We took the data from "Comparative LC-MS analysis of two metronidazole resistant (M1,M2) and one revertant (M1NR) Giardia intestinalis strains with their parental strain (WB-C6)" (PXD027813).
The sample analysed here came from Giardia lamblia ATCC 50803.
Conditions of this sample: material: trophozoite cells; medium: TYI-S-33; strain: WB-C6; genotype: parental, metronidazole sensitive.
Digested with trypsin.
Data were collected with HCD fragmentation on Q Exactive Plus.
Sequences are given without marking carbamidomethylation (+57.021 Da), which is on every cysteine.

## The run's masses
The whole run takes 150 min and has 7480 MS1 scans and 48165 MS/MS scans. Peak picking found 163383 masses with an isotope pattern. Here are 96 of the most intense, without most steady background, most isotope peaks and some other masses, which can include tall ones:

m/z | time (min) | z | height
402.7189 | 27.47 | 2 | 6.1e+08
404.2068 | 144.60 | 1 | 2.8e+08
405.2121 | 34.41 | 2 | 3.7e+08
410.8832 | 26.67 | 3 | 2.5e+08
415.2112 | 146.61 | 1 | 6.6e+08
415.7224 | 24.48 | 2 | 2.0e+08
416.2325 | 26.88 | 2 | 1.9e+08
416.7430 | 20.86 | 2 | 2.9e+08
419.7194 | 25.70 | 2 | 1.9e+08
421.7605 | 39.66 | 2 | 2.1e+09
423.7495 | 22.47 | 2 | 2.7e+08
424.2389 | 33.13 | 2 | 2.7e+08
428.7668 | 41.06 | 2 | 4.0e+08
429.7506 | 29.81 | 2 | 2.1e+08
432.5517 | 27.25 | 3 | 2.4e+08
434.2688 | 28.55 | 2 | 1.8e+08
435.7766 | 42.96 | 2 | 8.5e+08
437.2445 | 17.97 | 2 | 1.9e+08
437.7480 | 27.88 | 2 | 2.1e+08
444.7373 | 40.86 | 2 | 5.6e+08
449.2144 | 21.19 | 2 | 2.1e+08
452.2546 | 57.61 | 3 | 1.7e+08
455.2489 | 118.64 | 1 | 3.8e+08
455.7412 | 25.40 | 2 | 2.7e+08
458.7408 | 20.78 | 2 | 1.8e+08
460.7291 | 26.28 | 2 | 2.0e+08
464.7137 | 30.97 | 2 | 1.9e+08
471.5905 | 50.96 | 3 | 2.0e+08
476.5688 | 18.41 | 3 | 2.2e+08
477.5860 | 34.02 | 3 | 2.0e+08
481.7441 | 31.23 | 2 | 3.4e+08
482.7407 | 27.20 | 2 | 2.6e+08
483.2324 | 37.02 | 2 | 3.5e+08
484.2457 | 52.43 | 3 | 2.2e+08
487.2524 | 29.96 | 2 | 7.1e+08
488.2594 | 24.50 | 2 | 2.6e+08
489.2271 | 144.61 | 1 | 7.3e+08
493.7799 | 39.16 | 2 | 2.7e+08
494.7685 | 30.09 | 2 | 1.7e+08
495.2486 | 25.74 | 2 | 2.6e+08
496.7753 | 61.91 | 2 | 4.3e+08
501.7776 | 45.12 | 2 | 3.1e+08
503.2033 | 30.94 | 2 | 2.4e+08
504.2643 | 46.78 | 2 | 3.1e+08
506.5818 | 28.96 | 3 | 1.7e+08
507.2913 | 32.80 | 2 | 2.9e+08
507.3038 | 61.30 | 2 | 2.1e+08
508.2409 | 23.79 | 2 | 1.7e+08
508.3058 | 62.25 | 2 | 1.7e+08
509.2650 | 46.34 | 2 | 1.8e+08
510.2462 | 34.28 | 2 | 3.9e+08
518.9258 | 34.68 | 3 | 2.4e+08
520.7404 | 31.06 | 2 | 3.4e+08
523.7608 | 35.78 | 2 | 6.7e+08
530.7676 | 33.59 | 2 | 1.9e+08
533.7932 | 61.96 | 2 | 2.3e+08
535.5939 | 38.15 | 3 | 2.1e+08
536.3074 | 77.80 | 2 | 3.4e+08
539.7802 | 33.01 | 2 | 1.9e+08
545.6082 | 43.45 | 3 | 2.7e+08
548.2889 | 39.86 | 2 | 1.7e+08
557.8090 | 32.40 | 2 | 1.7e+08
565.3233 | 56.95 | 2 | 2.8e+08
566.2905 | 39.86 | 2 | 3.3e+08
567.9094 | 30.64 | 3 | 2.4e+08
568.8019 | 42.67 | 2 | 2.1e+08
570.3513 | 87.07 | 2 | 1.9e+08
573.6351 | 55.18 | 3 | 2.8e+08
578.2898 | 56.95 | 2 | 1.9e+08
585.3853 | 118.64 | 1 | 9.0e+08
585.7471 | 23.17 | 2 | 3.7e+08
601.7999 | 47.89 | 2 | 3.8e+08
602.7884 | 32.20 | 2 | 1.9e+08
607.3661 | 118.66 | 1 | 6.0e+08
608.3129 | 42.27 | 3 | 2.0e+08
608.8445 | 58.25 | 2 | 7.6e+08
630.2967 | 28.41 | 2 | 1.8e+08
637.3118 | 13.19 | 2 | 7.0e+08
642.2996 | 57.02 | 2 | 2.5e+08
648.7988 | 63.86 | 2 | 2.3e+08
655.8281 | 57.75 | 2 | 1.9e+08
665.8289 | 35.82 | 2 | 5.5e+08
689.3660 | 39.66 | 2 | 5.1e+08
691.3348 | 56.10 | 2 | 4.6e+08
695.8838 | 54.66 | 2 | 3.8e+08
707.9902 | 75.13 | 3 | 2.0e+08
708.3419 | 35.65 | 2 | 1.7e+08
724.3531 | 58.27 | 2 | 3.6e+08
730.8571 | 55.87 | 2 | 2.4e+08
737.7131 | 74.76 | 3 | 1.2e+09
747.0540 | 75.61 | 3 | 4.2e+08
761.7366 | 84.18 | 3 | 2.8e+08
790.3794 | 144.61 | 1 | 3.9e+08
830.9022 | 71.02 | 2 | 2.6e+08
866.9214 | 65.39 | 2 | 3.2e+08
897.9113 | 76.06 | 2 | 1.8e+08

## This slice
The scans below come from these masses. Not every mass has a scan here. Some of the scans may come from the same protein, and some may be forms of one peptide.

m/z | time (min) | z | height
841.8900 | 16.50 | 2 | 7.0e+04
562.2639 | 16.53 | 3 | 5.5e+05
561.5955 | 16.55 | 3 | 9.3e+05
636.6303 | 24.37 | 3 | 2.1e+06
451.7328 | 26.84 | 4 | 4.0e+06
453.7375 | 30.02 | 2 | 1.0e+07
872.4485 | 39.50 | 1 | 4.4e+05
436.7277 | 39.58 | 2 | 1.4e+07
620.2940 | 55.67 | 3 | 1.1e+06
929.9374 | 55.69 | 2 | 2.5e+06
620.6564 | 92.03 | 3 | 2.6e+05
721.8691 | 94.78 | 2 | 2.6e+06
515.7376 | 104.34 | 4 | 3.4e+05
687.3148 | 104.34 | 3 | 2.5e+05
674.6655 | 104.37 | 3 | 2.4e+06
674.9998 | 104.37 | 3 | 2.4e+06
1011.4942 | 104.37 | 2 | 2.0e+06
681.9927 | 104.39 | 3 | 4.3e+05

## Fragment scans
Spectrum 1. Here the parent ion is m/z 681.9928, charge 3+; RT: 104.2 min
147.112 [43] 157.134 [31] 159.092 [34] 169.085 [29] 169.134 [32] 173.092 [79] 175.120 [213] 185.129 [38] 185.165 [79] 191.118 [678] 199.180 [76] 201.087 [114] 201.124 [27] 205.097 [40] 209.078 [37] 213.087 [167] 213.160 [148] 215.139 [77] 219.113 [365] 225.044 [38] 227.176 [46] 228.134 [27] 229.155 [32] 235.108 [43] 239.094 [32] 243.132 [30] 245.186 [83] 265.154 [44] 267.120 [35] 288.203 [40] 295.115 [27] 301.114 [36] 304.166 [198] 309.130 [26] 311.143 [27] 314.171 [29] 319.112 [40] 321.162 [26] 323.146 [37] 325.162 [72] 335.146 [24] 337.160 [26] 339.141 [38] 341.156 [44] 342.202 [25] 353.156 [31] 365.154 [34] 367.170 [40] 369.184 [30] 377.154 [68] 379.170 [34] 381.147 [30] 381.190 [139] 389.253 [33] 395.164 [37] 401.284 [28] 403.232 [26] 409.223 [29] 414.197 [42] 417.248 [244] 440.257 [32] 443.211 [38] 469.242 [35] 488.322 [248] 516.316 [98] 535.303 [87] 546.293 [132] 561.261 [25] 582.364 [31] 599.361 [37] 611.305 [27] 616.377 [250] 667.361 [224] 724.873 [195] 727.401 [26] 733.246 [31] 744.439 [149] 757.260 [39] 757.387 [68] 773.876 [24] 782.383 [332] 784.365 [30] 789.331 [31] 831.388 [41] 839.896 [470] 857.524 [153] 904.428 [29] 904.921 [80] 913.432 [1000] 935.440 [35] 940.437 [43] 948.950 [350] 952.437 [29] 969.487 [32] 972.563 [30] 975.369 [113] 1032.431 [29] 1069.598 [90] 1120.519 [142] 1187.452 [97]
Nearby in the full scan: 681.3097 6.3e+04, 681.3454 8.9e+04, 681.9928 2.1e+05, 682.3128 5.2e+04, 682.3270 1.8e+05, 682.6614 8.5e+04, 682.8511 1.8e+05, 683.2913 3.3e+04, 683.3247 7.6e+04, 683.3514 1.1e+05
Peptide call: FAFDDDLEPDLQQSLLR, carrying a sodium ion in place of a proton (+21.982 Da) at an undetermined site (prob. 90%)
Protein: Uncharacterized protein (GL50803_0016507, A8BA49)
Matched peaks: 175.120 -> y1, 191.118 -> a2, 199.180 -> LL-CO internal, 201.124 -> SL internal, 213.087 -> PD internal, 219.113 -> b2, 227.176 -> LL internal, 288.203 -> y2, 401.284 -> y3, 488.322 -> y4, 535.303 -> y9++, 616.377 -> y5, 667.361 -> y11++, 724.873 -> y12++, 727.401 -> y6-NH3, 744.439 -> y6, 773.876 -> y13-NH3++, 782.383 -> y13++, 831.388 -> y14-NH3++, 839.896 -> y14++, 857.524 -> y7, 904.428 -> y15-H2O++, 904.921 -> y15-NH3++, 913.432 -> y15++, 940.437 -> y16-NH3++, 948.950 -> y16++, 975.369 -> b8, 1069.598 -> y9, 1187.452 -> b10

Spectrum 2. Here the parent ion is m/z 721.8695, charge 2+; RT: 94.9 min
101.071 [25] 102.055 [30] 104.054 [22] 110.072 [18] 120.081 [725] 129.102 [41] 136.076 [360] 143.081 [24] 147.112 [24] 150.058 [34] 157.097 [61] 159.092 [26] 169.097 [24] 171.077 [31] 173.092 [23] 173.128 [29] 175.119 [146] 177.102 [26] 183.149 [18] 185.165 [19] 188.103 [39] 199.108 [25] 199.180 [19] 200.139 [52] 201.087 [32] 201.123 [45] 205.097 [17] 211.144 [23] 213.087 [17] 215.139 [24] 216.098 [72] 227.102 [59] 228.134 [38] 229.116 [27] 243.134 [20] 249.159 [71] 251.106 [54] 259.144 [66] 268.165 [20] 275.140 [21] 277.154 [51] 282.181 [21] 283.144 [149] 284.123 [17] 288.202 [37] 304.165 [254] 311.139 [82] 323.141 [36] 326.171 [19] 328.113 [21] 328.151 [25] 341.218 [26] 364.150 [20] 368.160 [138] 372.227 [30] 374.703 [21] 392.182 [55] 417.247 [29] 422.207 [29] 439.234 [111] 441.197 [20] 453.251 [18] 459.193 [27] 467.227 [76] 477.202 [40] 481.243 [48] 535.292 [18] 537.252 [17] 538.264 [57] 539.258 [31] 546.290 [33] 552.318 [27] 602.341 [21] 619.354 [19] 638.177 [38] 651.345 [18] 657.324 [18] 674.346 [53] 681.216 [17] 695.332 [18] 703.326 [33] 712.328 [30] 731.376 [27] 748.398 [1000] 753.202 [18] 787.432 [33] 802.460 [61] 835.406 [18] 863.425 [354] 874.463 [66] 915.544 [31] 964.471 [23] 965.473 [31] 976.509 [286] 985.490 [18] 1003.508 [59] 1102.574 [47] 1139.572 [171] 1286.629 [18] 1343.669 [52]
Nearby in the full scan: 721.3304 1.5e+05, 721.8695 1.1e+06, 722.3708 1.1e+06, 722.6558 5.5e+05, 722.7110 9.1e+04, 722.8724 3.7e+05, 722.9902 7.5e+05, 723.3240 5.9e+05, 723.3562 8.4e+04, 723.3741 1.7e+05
Peptide call: VGFYLDPLAYER (prob. 99%)
Protein: Uncharacterized protein (GL50803_0016507, A8BA49)
Matched peaks: 102.055 -> immonium E, 120.081 -> immonium F, 129.102 -> a2, 136.076 -> immonium Y, 157.097 -> b2, 175.119 -> y1, 177.102 -> GF-CO internal, 183.149 -> PL-CO internal, 201.123 -> LD-CO internal, 205.097 -> GF internal, 211.144 -> PL internal, 213.087 -> DP internal, 229.116 -> LD internal, 249.159 -> YL-CO internal, 277.154 -> YL internal, 282.181 -> PLA internal, 283.144 -> FY-CO internal, 304.165 -> b3, 311.139 -> FY internal, 326.171 -> LDP internal, 364.150 -> AYE internal, 368.160 -> GFY internal, 374.703 -> y6++, 392.182 -> YLD internal, 439.234 -> a4, 467.227 -> b4, 481.243 -> GFYL internal, 538.264 -> y4, 651.345 -> y5, 695.332 -> b6, 731.376 -> y6-NH3, 748.398 -> y6, 863.425 -> y7, 976.509 -> b9, 1139.572 -> b10, 1286.629 -> y10, 1343.669 -> y11

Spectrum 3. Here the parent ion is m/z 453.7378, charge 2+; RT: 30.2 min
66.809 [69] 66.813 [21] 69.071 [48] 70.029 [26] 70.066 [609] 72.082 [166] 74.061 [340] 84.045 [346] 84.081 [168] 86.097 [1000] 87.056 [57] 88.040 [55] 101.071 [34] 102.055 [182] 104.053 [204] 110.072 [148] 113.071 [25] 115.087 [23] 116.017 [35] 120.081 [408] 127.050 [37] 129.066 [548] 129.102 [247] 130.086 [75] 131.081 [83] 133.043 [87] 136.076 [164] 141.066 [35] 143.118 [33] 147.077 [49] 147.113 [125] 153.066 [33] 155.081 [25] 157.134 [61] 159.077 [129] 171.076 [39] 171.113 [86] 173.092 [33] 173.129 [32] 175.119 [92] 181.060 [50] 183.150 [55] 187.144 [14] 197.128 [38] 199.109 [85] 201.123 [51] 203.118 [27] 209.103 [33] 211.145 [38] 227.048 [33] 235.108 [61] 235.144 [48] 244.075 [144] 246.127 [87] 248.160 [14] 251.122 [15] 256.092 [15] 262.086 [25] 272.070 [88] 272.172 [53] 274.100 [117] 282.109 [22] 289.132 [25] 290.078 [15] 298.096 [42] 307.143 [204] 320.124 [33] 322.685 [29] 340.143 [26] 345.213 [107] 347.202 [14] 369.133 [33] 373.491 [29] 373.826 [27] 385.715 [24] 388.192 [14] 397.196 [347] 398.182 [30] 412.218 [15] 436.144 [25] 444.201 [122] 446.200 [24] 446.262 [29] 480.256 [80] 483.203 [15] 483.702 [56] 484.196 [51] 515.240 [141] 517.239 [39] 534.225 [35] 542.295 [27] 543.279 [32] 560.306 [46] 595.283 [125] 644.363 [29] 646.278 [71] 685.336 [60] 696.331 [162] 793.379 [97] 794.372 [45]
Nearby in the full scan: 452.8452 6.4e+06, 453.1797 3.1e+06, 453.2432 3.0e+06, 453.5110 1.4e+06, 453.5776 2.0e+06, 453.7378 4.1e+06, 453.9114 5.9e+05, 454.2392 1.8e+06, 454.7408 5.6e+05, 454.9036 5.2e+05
Peptide call: IPTDAYAR (prob. 98%)
Protein: Uncharacterized protein (GL50803_0016507, A8BA49)
Matched peaks: 70.066 -> immonium P, 74.061 -> immonium T, 86.097 -> immonium L/I, 88.040 -> immonium D, 136.076 -> immonium Y, 175.119 -> y1, 183.150 -> a2, 211.145 -> b2, 388.192 -> y7-H2O++, 397.196 -> y7++, 480.256 -> y4, 595.283 -> y5, 696.331 -> y6, 793.379 -> y7
Likely interfering peptide: CIKPADINTPTK (3+, m/z 453.24): 147.113 -> y1, 248.160 -> y2, 345.213 -> y3, 446.262 -> y4, 560.306 -> y5, 685.336 -> b6

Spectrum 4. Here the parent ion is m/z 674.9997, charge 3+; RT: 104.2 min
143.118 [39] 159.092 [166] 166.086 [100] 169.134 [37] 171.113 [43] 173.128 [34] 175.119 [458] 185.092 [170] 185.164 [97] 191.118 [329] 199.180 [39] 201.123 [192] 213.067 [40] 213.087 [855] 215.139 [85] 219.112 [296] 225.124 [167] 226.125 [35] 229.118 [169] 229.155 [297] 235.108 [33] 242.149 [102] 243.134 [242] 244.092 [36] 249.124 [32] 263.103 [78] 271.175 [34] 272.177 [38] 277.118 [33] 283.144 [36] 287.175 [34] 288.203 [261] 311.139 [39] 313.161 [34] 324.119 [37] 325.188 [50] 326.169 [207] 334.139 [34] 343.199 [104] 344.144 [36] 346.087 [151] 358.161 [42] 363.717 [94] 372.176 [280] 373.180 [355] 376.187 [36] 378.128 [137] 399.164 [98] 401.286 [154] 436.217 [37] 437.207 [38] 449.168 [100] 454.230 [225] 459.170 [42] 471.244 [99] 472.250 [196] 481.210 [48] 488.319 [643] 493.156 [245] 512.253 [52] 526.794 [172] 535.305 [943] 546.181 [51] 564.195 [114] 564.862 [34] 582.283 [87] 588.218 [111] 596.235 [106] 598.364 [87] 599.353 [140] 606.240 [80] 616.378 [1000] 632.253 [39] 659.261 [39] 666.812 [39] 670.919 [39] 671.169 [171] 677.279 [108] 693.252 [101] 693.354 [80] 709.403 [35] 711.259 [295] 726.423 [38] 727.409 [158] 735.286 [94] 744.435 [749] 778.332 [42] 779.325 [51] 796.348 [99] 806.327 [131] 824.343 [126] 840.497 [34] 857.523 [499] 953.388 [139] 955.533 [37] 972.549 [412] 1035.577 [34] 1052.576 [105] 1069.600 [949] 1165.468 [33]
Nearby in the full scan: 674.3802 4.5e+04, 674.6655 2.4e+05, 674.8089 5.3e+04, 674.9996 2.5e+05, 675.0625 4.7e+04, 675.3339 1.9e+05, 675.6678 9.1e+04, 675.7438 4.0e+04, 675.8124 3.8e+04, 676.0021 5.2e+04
Peptide call: FAFDDDLEPDLQQSLLR selected as M+1 (prob. 99%)
Protein: Uncharacterized protein (GL50803_0016507, A8BA49)
Matched peaks: 173.128 -> SL-CO internal, 175.119 -> y1, 185.092 -> PD-CO internal, 191.118 -> a2, 201.123 -> SL internal, 213.087 -> PD internal, 215.139 -> LE-CO internal, 219.112 -> b2, 225.124 -> LE-H2O internal, 226.125 -> LE-H2O internal isotope, 229.118 -> DL internal, 235.108 -> FD-CO internal, 242.149 -> LQ internal, 243.134 -> LE internal, 263.103 -> FD internal, 271.175 -> y2-NH3, 288.203 -> y2, 326.169 -> PDL internal, 334.139 -> AFD internal, 344.144 -> DDL internal, 346.087 -> DDD internal, 358.161 -> DLE internal, 363.717 -> y6-H2O++, 378.128 -> FDD internal, 401.286 -> y3, 449.168 -> AFDD internal, 454.230 -> PDLQ internal, 459.170 -> DDDL internal, 481.210 -> b4, 488.319 -> y4, 493.156 -> FDDD internal, 526.794 -> y9-NH3++, 535.305 -> y9++, 596.235 -> b5, 598.364 -> y5-H2O, 599.353 -> y5-NH3, 616.378 -> y5, 693.252 -> b6-H2O, 711.259 -> b6, 726.423 -> y6-H2O, 727.409 -> y6-NH3, 744.435 -> y6, 796.348 -> a7, 824.343 -> b7, 840.497 -> y7-NH3, 857.523 -> y7, 953.388 -> b8, 972.549 -> y8, 1052.576 -> y9-NH3, 1069.600 -> y9, 1165.468 -> b10

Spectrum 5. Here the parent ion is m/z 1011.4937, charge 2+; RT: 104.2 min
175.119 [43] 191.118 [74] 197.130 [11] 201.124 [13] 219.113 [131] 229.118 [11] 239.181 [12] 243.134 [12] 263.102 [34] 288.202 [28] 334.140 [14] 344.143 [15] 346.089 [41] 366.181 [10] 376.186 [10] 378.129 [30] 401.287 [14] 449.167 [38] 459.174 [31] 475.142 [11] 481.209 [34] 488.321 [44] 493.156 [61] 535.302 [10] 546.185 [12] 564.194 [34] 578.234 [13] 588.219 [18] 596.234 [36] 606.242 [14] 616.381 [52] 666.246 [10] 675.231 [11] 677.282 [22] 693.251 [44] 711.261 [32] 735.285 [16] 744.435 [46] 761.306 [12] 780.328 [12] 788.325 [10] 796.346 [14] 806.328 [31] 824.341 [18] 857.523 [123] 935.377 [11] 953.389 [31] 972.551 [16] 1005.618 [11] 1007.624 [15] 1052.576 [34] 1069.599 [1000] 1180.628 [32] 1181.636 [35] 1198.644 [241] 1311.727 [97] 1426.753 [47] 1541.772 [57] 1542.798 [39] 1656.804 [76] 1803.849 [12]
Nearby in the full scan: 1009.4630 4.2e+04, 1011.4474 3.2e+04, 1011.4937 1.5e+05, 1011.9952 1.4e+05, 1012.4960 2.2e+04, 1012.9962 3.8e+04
Against scan 1, the neutral mass is about 21.98 Da lighter. Shared peaks include scan 1's y2, y3, y4, y5, y6, y7, y9 and y9++. Moved by the same mass: that scan's b8 to 953.389.
Peptide call: FAFDDDLEPDLQQSLLR (prob. 99%)
Protein: Uncharacterized protein (GL50803_0016507, A8BA49)
Matched peaks: 175.119 -> y1, 191.118 -> a2, 201.124 -> SL internal, 219.113 -> b2, 229.118 -> DL internal, 243.134 -> LE internal, 263.102 -> FD internal, 288.202 -> y2, 334.140 -> AFD internal, 344.143 -> DDL internal, 346.089 -> DDD internal, 366.181 -> b3, 378.129 -> FDD internal, 401.287 -> y3, 449.167 -> AFDD internal, 459.174 -> DDDL internal, 481.209 -> b4, 488.321 -> y4, 493.156 -> FDDD internal, 535.302 -> y9++, 596.234 -> b5, 616.381 -> y5, 693.251 -> b6-H2O, 711.261 -> b6, 744.435 -> y6, 796.346 -> a7, 806.328 -> b7-H2O, 824.341 -> b7, 857.523 -> y7, 935.377 -> b8-H2O, 953.389 -> b8, 972.551 -> y8, 1052.576 -> y9-NH3, 1069.599 -> y9, 1180.628 -> y10-H2O, 1181.636 -> y10-H2O isotope, 1198.644 -> y10, 1311.727 -> y11, 1426.753 -> y12, 1541.772 -> y13, 1656.804 -> y14

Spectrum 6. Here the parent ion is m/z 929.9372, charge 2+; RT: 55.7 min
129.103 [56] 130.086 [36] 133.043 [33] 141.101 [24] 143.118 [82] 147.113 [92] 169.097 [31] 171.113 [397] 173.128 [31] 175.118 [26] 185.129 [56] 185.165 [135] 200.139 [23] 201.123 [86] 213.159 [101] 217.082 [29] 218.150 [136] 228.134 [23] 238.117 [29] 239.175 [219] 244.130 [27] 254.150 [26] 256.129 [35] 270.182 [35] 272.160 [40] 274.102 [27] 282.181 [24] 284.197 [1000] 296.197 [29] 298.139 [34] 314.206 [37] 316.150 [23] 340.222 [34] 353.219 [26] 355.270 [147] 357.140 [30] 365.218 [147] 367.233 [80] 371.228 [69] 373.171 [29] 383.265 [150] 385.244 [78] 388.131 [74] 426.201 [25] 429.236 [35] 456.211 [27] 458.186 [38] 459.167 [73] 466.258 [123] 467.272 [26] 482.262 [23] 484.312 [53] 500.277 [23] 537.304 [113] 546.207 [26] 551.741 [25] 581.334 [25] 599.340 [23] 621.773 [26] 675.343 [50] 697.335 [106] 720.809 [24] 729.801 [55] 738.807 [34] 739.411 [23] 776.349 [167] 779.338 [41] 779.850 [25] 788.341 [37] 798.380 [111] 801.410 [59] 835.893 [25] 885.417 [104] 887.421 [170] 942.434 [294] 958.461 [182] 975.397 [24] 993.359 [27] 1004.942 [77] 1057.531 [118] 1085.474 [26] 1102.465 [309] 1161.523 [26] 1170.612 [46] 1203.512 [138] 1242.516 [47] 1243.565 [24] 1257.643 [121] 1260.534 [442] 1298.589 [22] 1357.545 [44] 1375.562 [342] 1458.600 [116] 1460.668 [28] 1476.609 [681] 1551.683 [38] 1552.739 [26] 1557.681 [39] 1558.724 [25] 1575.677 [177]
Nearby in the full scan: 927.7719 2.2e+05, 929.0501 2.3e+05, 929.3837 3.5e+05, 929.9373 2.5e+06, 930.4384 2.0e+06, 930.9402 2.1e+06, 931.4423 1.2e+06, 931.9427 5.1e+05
Peptide call: VAIVTDGTCGSTCATFAK (prob. 99%)
Protein: Uncharacterized protein (GL50803_0016507, A8BA49)
Matched peaks: 129.103 -> y1-H2O, 130.086 -> y1-NH3, 133.043 -> immonium C(cam), 143.118 -> a2, 147.113 -> y1, 171.113 -> b2, 185.129 -> AI internal, 185.165 -> IV-CO internal, 200.139 -> y2-H2O, 201.123 -> y2-NH3, 213.159 -> IV internal, 217.082 -> TD internal, 218.150 -> y2, 274.102 -> TDG internal, 284.197 -> b3, 296.197 -> IVT-H2O internal, 298.139 -> VTD-H2O internal, 314.206 -> IVT internal, 316.150 -> VTD internal, 355.270 -> a4, 365.218 -> y3, 373.171 -> VTDG internal, 383.265 -> b4, 385.244 -> AIVT internal, 429.236 -> IVTD internal, 484.312 -> b5, 537.304 -> y5, 551.741 -> y10++, 581.334 -> b6-H2O, 599.340 -> b6, 697.335 -> y6, 729.801 -> y14-H2O++, 738.807 -> y14++, 779.338 -> y15-H2O++, 788.341 -> y15++, 798.380 -> y7, 885.417 -> y8, 942.434 -> y9, 1102.465 -> y10, 1203.512 -> y11, 1242.516 -> y12-H2O, 1260.534 -> y12, 1357.545 -> y13-H2O, 1375.562 -> y13, 1458.600 -> y14-H2O, 1476.609 -> y14, 1575.677 -> y15

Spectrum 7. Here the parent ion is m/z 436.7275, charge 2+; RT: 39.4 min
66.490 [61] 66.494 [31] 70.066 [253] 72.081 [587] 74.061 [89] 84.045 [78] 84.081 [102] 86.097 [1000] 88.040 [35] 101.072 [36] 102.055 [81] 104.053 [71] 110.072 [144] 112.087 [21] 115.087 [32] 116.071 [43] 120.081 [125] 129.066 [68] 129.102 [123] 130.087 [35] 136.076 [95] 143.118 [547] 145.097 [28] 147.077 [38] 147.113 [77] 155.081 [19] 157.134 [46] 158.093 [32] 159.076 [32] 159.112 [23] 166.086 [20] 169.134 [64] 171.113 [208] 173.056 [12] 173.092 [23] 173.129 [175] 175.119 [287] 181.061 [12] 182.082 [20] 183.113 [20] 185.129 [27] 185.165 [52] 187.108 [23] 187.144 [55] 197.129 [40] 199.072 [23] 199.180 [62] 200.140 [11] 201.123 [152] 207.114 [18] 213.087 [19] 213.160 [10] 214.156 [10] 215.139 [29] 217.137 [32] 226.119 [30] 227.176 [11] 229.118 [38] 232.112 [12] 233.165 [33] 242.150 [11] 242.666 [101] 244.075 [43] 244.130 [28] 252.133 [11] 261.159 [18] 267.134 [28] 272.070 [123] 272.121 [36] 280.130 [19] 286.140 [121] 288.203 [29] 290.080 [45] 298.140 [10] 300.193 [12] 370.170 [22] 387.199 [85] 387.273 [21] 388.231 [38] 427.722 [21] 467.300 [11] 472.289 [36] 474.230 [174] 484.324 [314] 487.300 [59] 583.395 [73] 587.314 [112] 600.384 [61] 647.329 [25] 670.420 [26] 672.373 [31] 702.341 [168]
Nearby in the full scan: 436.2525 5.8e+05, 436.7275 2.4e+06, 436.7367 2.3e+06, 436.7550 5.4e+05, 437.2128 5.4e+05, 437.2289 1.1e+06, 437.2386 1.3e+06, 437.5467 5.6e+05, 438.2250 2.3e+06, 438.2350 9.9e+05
Peptide call: GLDLSPDR (prob. 98%)
Protein: Uncharacterized protein (GL50803_0016507, A8BA49)
Matched peaks: 70.066 -> immonium P, 86.097 -> immonium L/I, 88.040 -> immonium D, 112.087 -> immonium R-NH3, 143.118 -> a2, 158.093 -> y1-NH3, 171.113 -> b2, 173.129 -> LS-CO internal, 175.119 -> y1, 183.113 -> LS-H2O internal, 201.123 -> LS internal, 213.087 -> PD internal, 229.118 -> LD internal, 286.140 -> b3, 370.170 -> y3-NH3, 387.199 -> y3, 427.722 -> precursor-H2O++, 474.230 -> y4, 587.314 -> y5, 702.341 -> y6

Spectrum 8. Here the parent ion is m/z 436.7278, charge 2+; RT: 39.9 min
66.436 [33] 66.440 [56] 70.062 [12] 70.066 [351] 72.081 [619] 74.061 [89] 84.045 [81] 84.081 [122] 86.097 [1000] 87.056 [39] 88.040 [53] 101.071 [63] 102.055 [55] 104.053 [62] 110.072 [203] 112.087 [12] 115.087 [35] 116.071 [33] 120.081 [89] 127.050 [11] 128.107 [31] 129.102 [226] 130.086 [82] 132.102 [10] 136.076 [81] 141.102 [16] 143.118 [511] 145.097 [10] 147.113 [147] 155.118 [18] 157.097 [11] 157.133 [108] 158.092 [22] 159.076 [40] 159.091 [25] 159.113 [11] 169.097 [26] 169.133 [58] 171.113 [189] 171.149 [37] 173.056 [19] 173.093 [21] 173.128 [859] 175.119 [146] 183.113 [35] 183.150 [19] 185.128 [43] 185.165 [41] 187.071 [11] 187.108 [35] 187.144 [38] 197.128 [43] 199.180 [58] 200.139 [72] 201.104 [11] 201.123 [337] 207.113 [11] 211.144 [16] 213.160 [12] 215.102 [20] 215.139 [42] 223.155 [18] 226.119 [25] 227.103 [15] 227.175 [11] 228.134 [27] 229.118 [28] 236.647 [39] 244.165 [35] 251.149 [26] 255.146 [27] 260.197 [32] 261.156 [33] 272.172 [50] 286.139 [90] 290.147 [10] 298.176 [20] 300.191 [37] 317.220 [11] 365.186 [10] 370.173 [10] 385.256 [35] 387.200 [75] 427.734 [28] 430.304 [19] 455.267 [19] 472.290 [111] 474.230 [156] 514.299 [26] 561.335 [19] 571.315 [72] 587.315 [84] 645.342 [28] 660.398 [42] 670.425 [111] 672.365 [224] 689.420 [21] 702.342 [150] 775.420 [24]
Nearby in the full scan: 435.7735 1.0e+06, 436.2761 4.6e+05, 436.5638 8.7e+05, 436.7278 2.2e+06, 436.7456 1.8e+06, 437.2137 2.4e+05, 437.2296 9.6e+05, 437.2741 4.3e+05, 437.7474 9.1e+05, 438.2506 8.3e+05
Same precursor as scan 7. Recurring here: that scan's b2, b3, y1, y3, y4, y5 and y6.
Peptide call: GLDLSPDR (prob. 99%)
Protein: Uncharacterized protein (GL50803_0016507, A8BA49)
Matched peaks: 70.066 -> immonium P, 86.097 -> immonium L/I, 88.040 -> immonium D, 112.087 -> immonium R-NH3, 143.118 -> a2, 158.092 -> y1-NH3, 171.113 -> b2, 175.119 -> y1, 286.139 -> b3, 290.147 -> y2, 298.176 -> LSP internal, 370.173 -> y3-NH3, 387.200 -> y3, 474.230 -> y4, 587.315 -> y5, 702.342 -> y6

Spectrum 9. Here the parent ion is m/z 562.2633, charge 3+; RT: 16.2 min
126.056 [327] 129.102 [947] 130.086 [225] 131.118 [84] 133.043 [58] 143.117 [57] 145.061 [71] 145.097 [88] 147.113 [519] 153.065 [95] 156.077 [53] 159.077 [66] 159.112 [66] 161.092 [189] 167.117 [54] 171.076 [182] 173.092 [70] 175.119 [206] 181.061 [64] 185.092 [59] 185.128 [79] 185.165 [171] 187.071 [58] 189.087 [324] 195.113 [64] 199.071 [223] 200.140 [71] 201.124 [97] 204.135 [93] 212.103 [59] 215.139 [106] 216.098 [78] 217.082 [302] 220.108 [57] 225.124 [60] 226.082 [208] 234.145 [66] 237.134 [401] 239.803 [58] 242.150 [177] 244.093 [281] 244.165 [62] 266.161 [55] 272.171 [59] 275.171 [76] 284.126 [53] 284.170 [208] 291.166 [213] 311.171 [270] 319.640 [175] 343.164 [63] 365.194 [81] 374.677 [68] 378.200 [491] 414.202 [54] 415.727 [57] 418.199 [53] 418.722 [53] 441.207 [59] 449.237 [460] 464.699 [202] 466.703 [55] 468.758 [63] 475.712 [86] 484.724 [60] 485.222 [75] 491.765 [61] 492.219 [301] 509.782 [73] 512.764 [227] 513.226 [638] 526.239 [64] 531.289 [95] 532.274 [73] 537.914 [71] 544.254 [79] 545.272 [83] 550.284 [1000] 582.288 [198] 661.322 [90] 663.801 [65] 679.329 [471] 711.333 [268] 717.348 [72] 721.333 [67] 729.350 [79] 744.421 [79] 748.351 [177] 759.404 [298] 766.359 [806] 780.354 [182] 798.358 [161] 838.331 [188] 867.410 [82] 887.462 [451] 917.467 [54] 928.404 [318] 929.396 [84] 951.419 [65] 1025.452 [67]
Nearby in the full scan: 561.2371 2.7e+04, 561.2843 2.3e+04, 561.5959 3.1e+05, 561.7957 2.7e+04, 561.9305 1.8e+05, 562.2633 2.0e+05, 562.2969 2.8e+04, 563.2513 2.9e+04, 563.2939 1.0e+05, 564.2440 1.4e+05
Peptide call: ENIKDESTSETASGSK selected as M+2 (prob. 99%)
Protein: Uncharacterized protein (GL50803_0015109, D3KHX2)
Matched peaks: 129.102 -> y1-H2O, 130.086 -> y1-NH3, 147.113 -> y1, 216.098 -> a2, 225.124 -> y5++, 226.082 -> b2-H2O, 234.145 -> y2, 244.093 -> b2, 291.166 -> y3, 374.677 -> y8-H2O++, 378.200 -> y4, 449.237 -> y5, 532.274 -> y6-H2O, 550.284 -> y6, 582.288 -> b5-H2O, 661.322 -> y7-H2O, 663.801 -> y13++, 679.329 -> y7, 711.333 -> b6-H2O, 729.350 -> b6, 748.351 -> y8-H2O, 766.359 -> y8, 798.358 -> b7-H2O, 867.410 -> y9

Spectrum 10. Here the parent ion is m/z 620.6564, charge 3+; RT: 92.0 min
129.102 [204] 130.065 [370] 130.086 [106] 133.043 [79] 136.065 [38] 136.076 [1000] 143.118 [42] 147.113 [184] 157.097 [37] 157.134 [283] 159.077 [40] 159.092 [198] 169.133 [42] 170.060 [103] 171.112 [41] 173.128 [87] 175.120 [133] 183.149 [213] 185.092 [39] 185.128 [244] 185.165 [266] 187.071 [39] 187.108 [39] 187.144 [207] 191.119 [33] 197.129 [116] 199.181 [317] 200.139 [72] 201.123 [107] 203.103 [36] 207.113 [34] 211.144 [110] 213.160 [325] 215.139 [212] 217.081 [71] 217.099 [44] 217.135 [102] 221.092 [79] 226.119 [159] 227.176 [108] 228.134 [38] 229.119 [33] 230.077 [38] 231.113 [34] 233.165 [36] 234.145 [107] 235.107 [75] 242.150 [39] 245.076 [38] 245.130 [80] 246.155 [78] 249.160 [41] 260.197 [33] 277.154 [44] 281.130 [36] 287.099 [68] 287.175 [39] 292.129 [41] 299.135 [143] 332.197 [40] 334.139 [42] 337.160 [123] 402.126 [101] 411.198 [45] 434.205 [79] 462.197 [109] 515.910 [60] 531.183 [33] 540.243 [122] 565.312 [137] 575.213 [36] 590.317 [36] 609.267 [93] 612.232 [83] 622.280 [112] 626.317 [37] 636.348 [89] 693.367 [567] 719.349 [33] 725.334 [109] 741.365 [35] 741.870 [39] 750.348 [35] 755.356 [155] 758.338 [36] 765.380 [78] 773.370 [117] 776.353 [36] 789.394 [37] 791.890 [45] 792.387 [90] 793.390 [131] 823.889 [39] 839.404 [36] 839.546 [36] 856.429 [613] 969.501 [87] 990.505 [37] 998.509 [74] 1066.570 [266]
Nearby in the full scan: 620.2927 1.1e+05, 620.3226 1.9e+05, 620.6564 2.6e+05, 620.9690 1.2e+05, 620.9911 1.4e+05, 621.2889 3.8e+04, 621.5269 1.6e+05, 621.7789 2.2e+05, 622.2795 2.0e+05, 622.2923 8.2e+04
Peptide call: ALFPSNYPIYGAYNIR selected as M+1 (prob. 99%)
Protein: Uncharacterized protein (GL50803_0016507, A8BA49)
Matched peaks: 136.076 -> immonium Y, 157.134 -> a2, 175.120 -> y1, 185.128 -> b2, 292.129 -> YGA internal, 299.135 -> PSN internal, 332.197 -> b3, 462.197 -> PSNY internal, 565.312 -> y4, 636.348 -> y5, 693.367 -> y6, 776.353 -> b7-NH3, 793.390 -> b7, 839.404 -> y7-NH3, 856.429 -> y7, 969.501 -> y8, 1066.570 -> y9

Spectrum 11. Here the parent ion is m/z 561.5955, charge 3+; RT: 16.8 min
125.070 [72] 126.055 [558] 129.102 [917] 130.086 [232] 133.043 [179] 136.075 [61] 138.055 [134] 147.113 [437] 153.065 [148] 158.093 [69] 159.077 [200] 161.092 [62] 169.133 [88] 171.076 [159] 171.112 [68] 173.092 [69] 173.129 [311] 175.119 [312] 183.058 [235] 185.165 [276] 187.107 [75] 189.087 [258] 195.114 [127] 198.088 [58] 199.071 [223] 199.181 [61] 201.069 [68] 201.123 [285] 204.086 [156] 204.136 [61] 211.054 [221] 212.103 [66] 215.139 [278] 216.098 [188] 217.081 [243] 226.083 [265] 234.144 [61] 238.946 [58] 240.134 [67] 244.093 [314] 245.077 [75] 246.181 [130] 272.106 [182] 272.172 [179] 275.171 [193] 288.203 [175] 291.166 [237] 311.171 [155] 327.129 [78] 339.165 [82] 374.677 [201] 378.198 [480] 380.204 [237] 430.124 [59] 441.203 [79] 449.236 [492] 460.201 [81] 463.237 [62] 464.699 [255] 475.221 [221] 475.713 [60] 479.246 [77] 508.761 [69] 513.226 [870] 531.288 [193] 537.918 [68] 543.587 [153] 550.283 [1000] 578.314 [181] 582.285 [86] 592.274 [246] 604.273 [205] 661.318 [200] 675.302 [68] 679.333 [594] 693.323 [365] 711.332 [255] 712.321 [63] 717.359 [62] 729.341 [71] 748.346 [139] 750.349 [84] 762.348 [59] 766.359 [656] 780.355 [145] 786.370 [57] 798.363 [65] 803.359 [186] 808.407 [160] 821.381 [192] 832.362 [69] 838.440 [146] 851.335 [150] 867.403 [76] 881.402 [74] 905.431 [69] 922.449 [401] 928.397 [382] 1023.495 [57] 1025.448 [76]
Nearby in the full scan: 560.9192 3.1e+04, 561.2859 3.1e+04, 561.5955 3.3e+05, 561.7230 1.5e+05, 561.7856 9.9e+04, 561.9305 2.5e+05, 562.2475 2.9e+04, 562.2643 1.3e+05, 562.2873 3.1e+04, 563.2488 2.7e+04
Peptide call: ENIKDESTSETASGSK (prob. 99%)
Protein: Uncharacterized protein (GL50803_0015109, D3KHX2)
Matched peaks: 129.102 -> y1-H2O, 130.086 -> y1-NH3, 147.113 -> y1, 216.098 -> a2, 226.083 -> b2-H2O, 234.144 -> y2, 244.093 -> b2, 291.166 -> y3, 339.165 -> b3-H2O, 374.677 -> y8-H2O++, 378.198 -> y4, 449.236 -> y5, 460.201 -> KDES internal, 550.283 -> y6, 582.285 -> b5-H2O, 661.318 -> y7-H2O, 711.332 -> b6-H2O, 712.321 -> b6-NH3, 729.341 -> b6, 748.346 -> y8-H2O, 766.359 -> y8, 798.363 -> b7-H2O, 867.403 -> y9

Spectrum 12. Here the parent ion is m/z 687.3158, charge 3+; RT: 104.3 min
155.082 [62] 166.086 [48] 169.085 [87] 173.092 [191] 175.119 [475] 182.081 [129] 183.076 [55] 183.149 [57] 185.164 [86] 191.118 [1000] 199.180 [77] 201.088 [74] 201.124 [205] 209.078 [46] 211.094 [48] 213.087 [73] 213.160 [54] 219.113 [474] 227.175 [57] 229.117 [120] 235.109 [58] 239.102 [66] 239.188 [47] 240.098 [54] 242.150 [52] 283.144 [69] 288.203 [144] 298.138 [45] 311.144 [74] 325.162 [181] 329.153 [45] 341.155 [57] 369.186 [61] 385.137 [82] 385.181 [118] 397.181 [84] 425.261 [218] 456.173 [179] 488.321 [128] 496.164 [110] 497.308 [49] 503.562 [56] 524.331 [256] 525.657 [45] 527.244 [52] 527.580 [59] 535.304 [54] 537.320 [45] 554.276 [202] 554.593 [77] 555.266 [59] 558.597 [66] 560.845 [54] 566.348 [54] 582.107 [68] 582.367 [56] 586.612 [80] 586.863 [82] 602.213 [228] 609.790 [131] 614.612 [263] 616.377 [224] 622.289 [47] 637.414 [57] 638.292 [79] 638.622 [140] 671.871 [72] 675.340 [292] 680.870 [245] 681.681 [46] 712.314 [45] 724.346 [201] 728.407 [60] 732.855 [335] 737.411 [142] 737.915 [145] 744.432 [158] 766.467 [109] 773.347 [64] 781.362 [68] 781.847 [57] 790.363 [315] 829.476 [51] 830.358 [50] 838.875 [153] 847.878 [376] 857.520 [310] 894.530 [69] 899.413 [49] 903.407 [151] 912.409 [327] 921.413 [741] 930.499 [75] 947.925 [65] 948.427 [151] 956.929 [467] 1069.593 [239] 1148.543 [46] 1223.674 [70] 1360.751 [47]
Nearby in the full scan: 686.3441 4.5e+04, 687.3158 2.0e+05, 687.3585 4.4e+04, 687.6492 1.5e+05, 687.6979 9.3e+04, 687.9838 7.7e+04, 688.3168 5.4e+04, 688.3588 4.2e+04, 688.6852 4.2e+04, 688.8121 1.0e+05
Compared with scan 5, this peptide measures about 37.95 Da heavier. Shared peaks include scan 5's y1, y2, y4, y5, y6, y7, y9 and y9++.
Peptide call: FAFDDDLEPDLQQSLLR, carrying a calcium ion in place of two protons (+37.947 Da) at an undetermined site (prob. 90%)
Protein: Uncharacterized protein (GL50803_0016507, A8BA49)
Matched peaks: 175.119 -> y1, 191.118 -> a2, 199.180 -> LL-CO internal, 201.124 -> SL internal, 213.087 -> PD internal, 219.113 -> b2, 227.175 -> LL internal, 229.117 -> DL internal, 242.150 -> LQ internal, 288.203 -> y2, 488.321 -> y4, 535.304 -> y9++, 609.790 -> y10-H2O++, 614.612 -> y15+++, 616.377 -> y5, 638.292 -> y16+++, 638.622 -> y16+++ isotope, 675.340 -> y11++, 724.346 -> y12-NH3++, 732.855 -> y12++, 744.432 -> y6, 781.362 -> y13-H2O++, 781.847 -> y13-NH3++, 790.363 -> y13++, 838.875 -> y14-H2O++, 847.878 -> y14++, 857.520 -> y7, 912.409 -> y15-H2O++, 921.413 -> y15++, 947.925 -> y16-H2O++, 948.427 -> y16-NH3++, 956.929 -> y16++, 1069.593 -> y9

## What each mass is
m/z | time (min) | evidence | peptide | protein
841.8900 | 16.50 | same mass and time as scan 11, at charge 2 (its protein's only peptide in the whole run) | ENIKDESTSETASGSK | Uncharacterized protein (D3KHX2) (rests on one peptide)
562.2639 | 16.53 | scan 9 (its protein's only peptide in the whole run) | ENIKDESTSETASGSK selected as M+2 | Uncharacterized protein (D3KHX2) (rests on one peptide)
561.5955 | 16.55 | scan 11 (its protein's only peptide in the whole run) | ENIKDESTSETASGSK | Uncharacterized protein (D3KHX2) (rests on one peptide)
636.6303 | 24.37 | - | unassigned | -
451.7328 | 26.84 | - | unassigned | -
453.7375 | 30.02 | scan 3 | IPTDAYAR | Uncharacterized protein (A8BA49)
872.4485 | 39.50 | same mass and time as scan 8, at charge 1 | GLDLSPDR | Uncharacterized protein (A8BA49)
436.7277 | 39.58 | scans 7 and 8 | GLDLSPDR | Uncharacterized protein (A8BA49)
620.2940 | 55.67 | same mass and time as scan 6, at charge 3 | VAIVTDGTCGSTCATFAK | Uncharacterized protein (A8BA49)
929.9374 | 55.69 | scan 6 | VAIVTDGTCGSTCATFAK | Uncharacterized protein (A8BA49)
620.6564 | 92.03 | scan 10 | ALFPSNYPIYGAYNIR selected as M+1 | Uncharacterized protein (A8BA49)
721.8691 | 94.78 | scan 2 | VGFYLDPLAYER | Uncharacterized protein (A8BA49)
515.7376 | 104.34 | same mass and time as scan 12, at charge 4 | FAFDDDLEPDLQQSLLR, carrying a calcium ion in place of two protons (+37.947 Da) at an undetermined site | Uncharacterized protein (A8BA49)
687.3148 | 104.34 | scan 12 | FAFDDDLEPDLQQSLLR with a calcium ion in place of two protons (+37.947 Da) (unlocalised) | Uncharacterized protein (A8BA49)
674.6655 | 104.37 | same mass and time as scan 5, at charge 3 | FAFDDDLEPDLQQSLLR | Uncharacterized protein (A8BA49)
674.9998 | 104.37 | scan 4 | FAFDDDLEPDLQQSLLR selected as M+1 | Uncharacterized protein (A8BA49)
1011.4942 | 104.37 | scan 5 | FAFDDDLEPDLQQSLLR | Uncharacterized protein (A8BA49)
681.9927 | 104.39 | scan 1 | FAFDDDLEPDLQQSLLR and a sodium ion in place of a proton (+21.982 Da), position not fixed by the fragments | Uncharacterized protein (A8BA49)

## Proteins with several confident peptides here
- Scans 1, 2, 3, 4, 5, 6, 7, 8, 10 and 12: 6 peptides of Uncharacterized protein (GL50803_0016507, A8BA49). These scans cover residues 444-459, 528-544, 550-575, 645-652 and 768-779 of its 875 residues.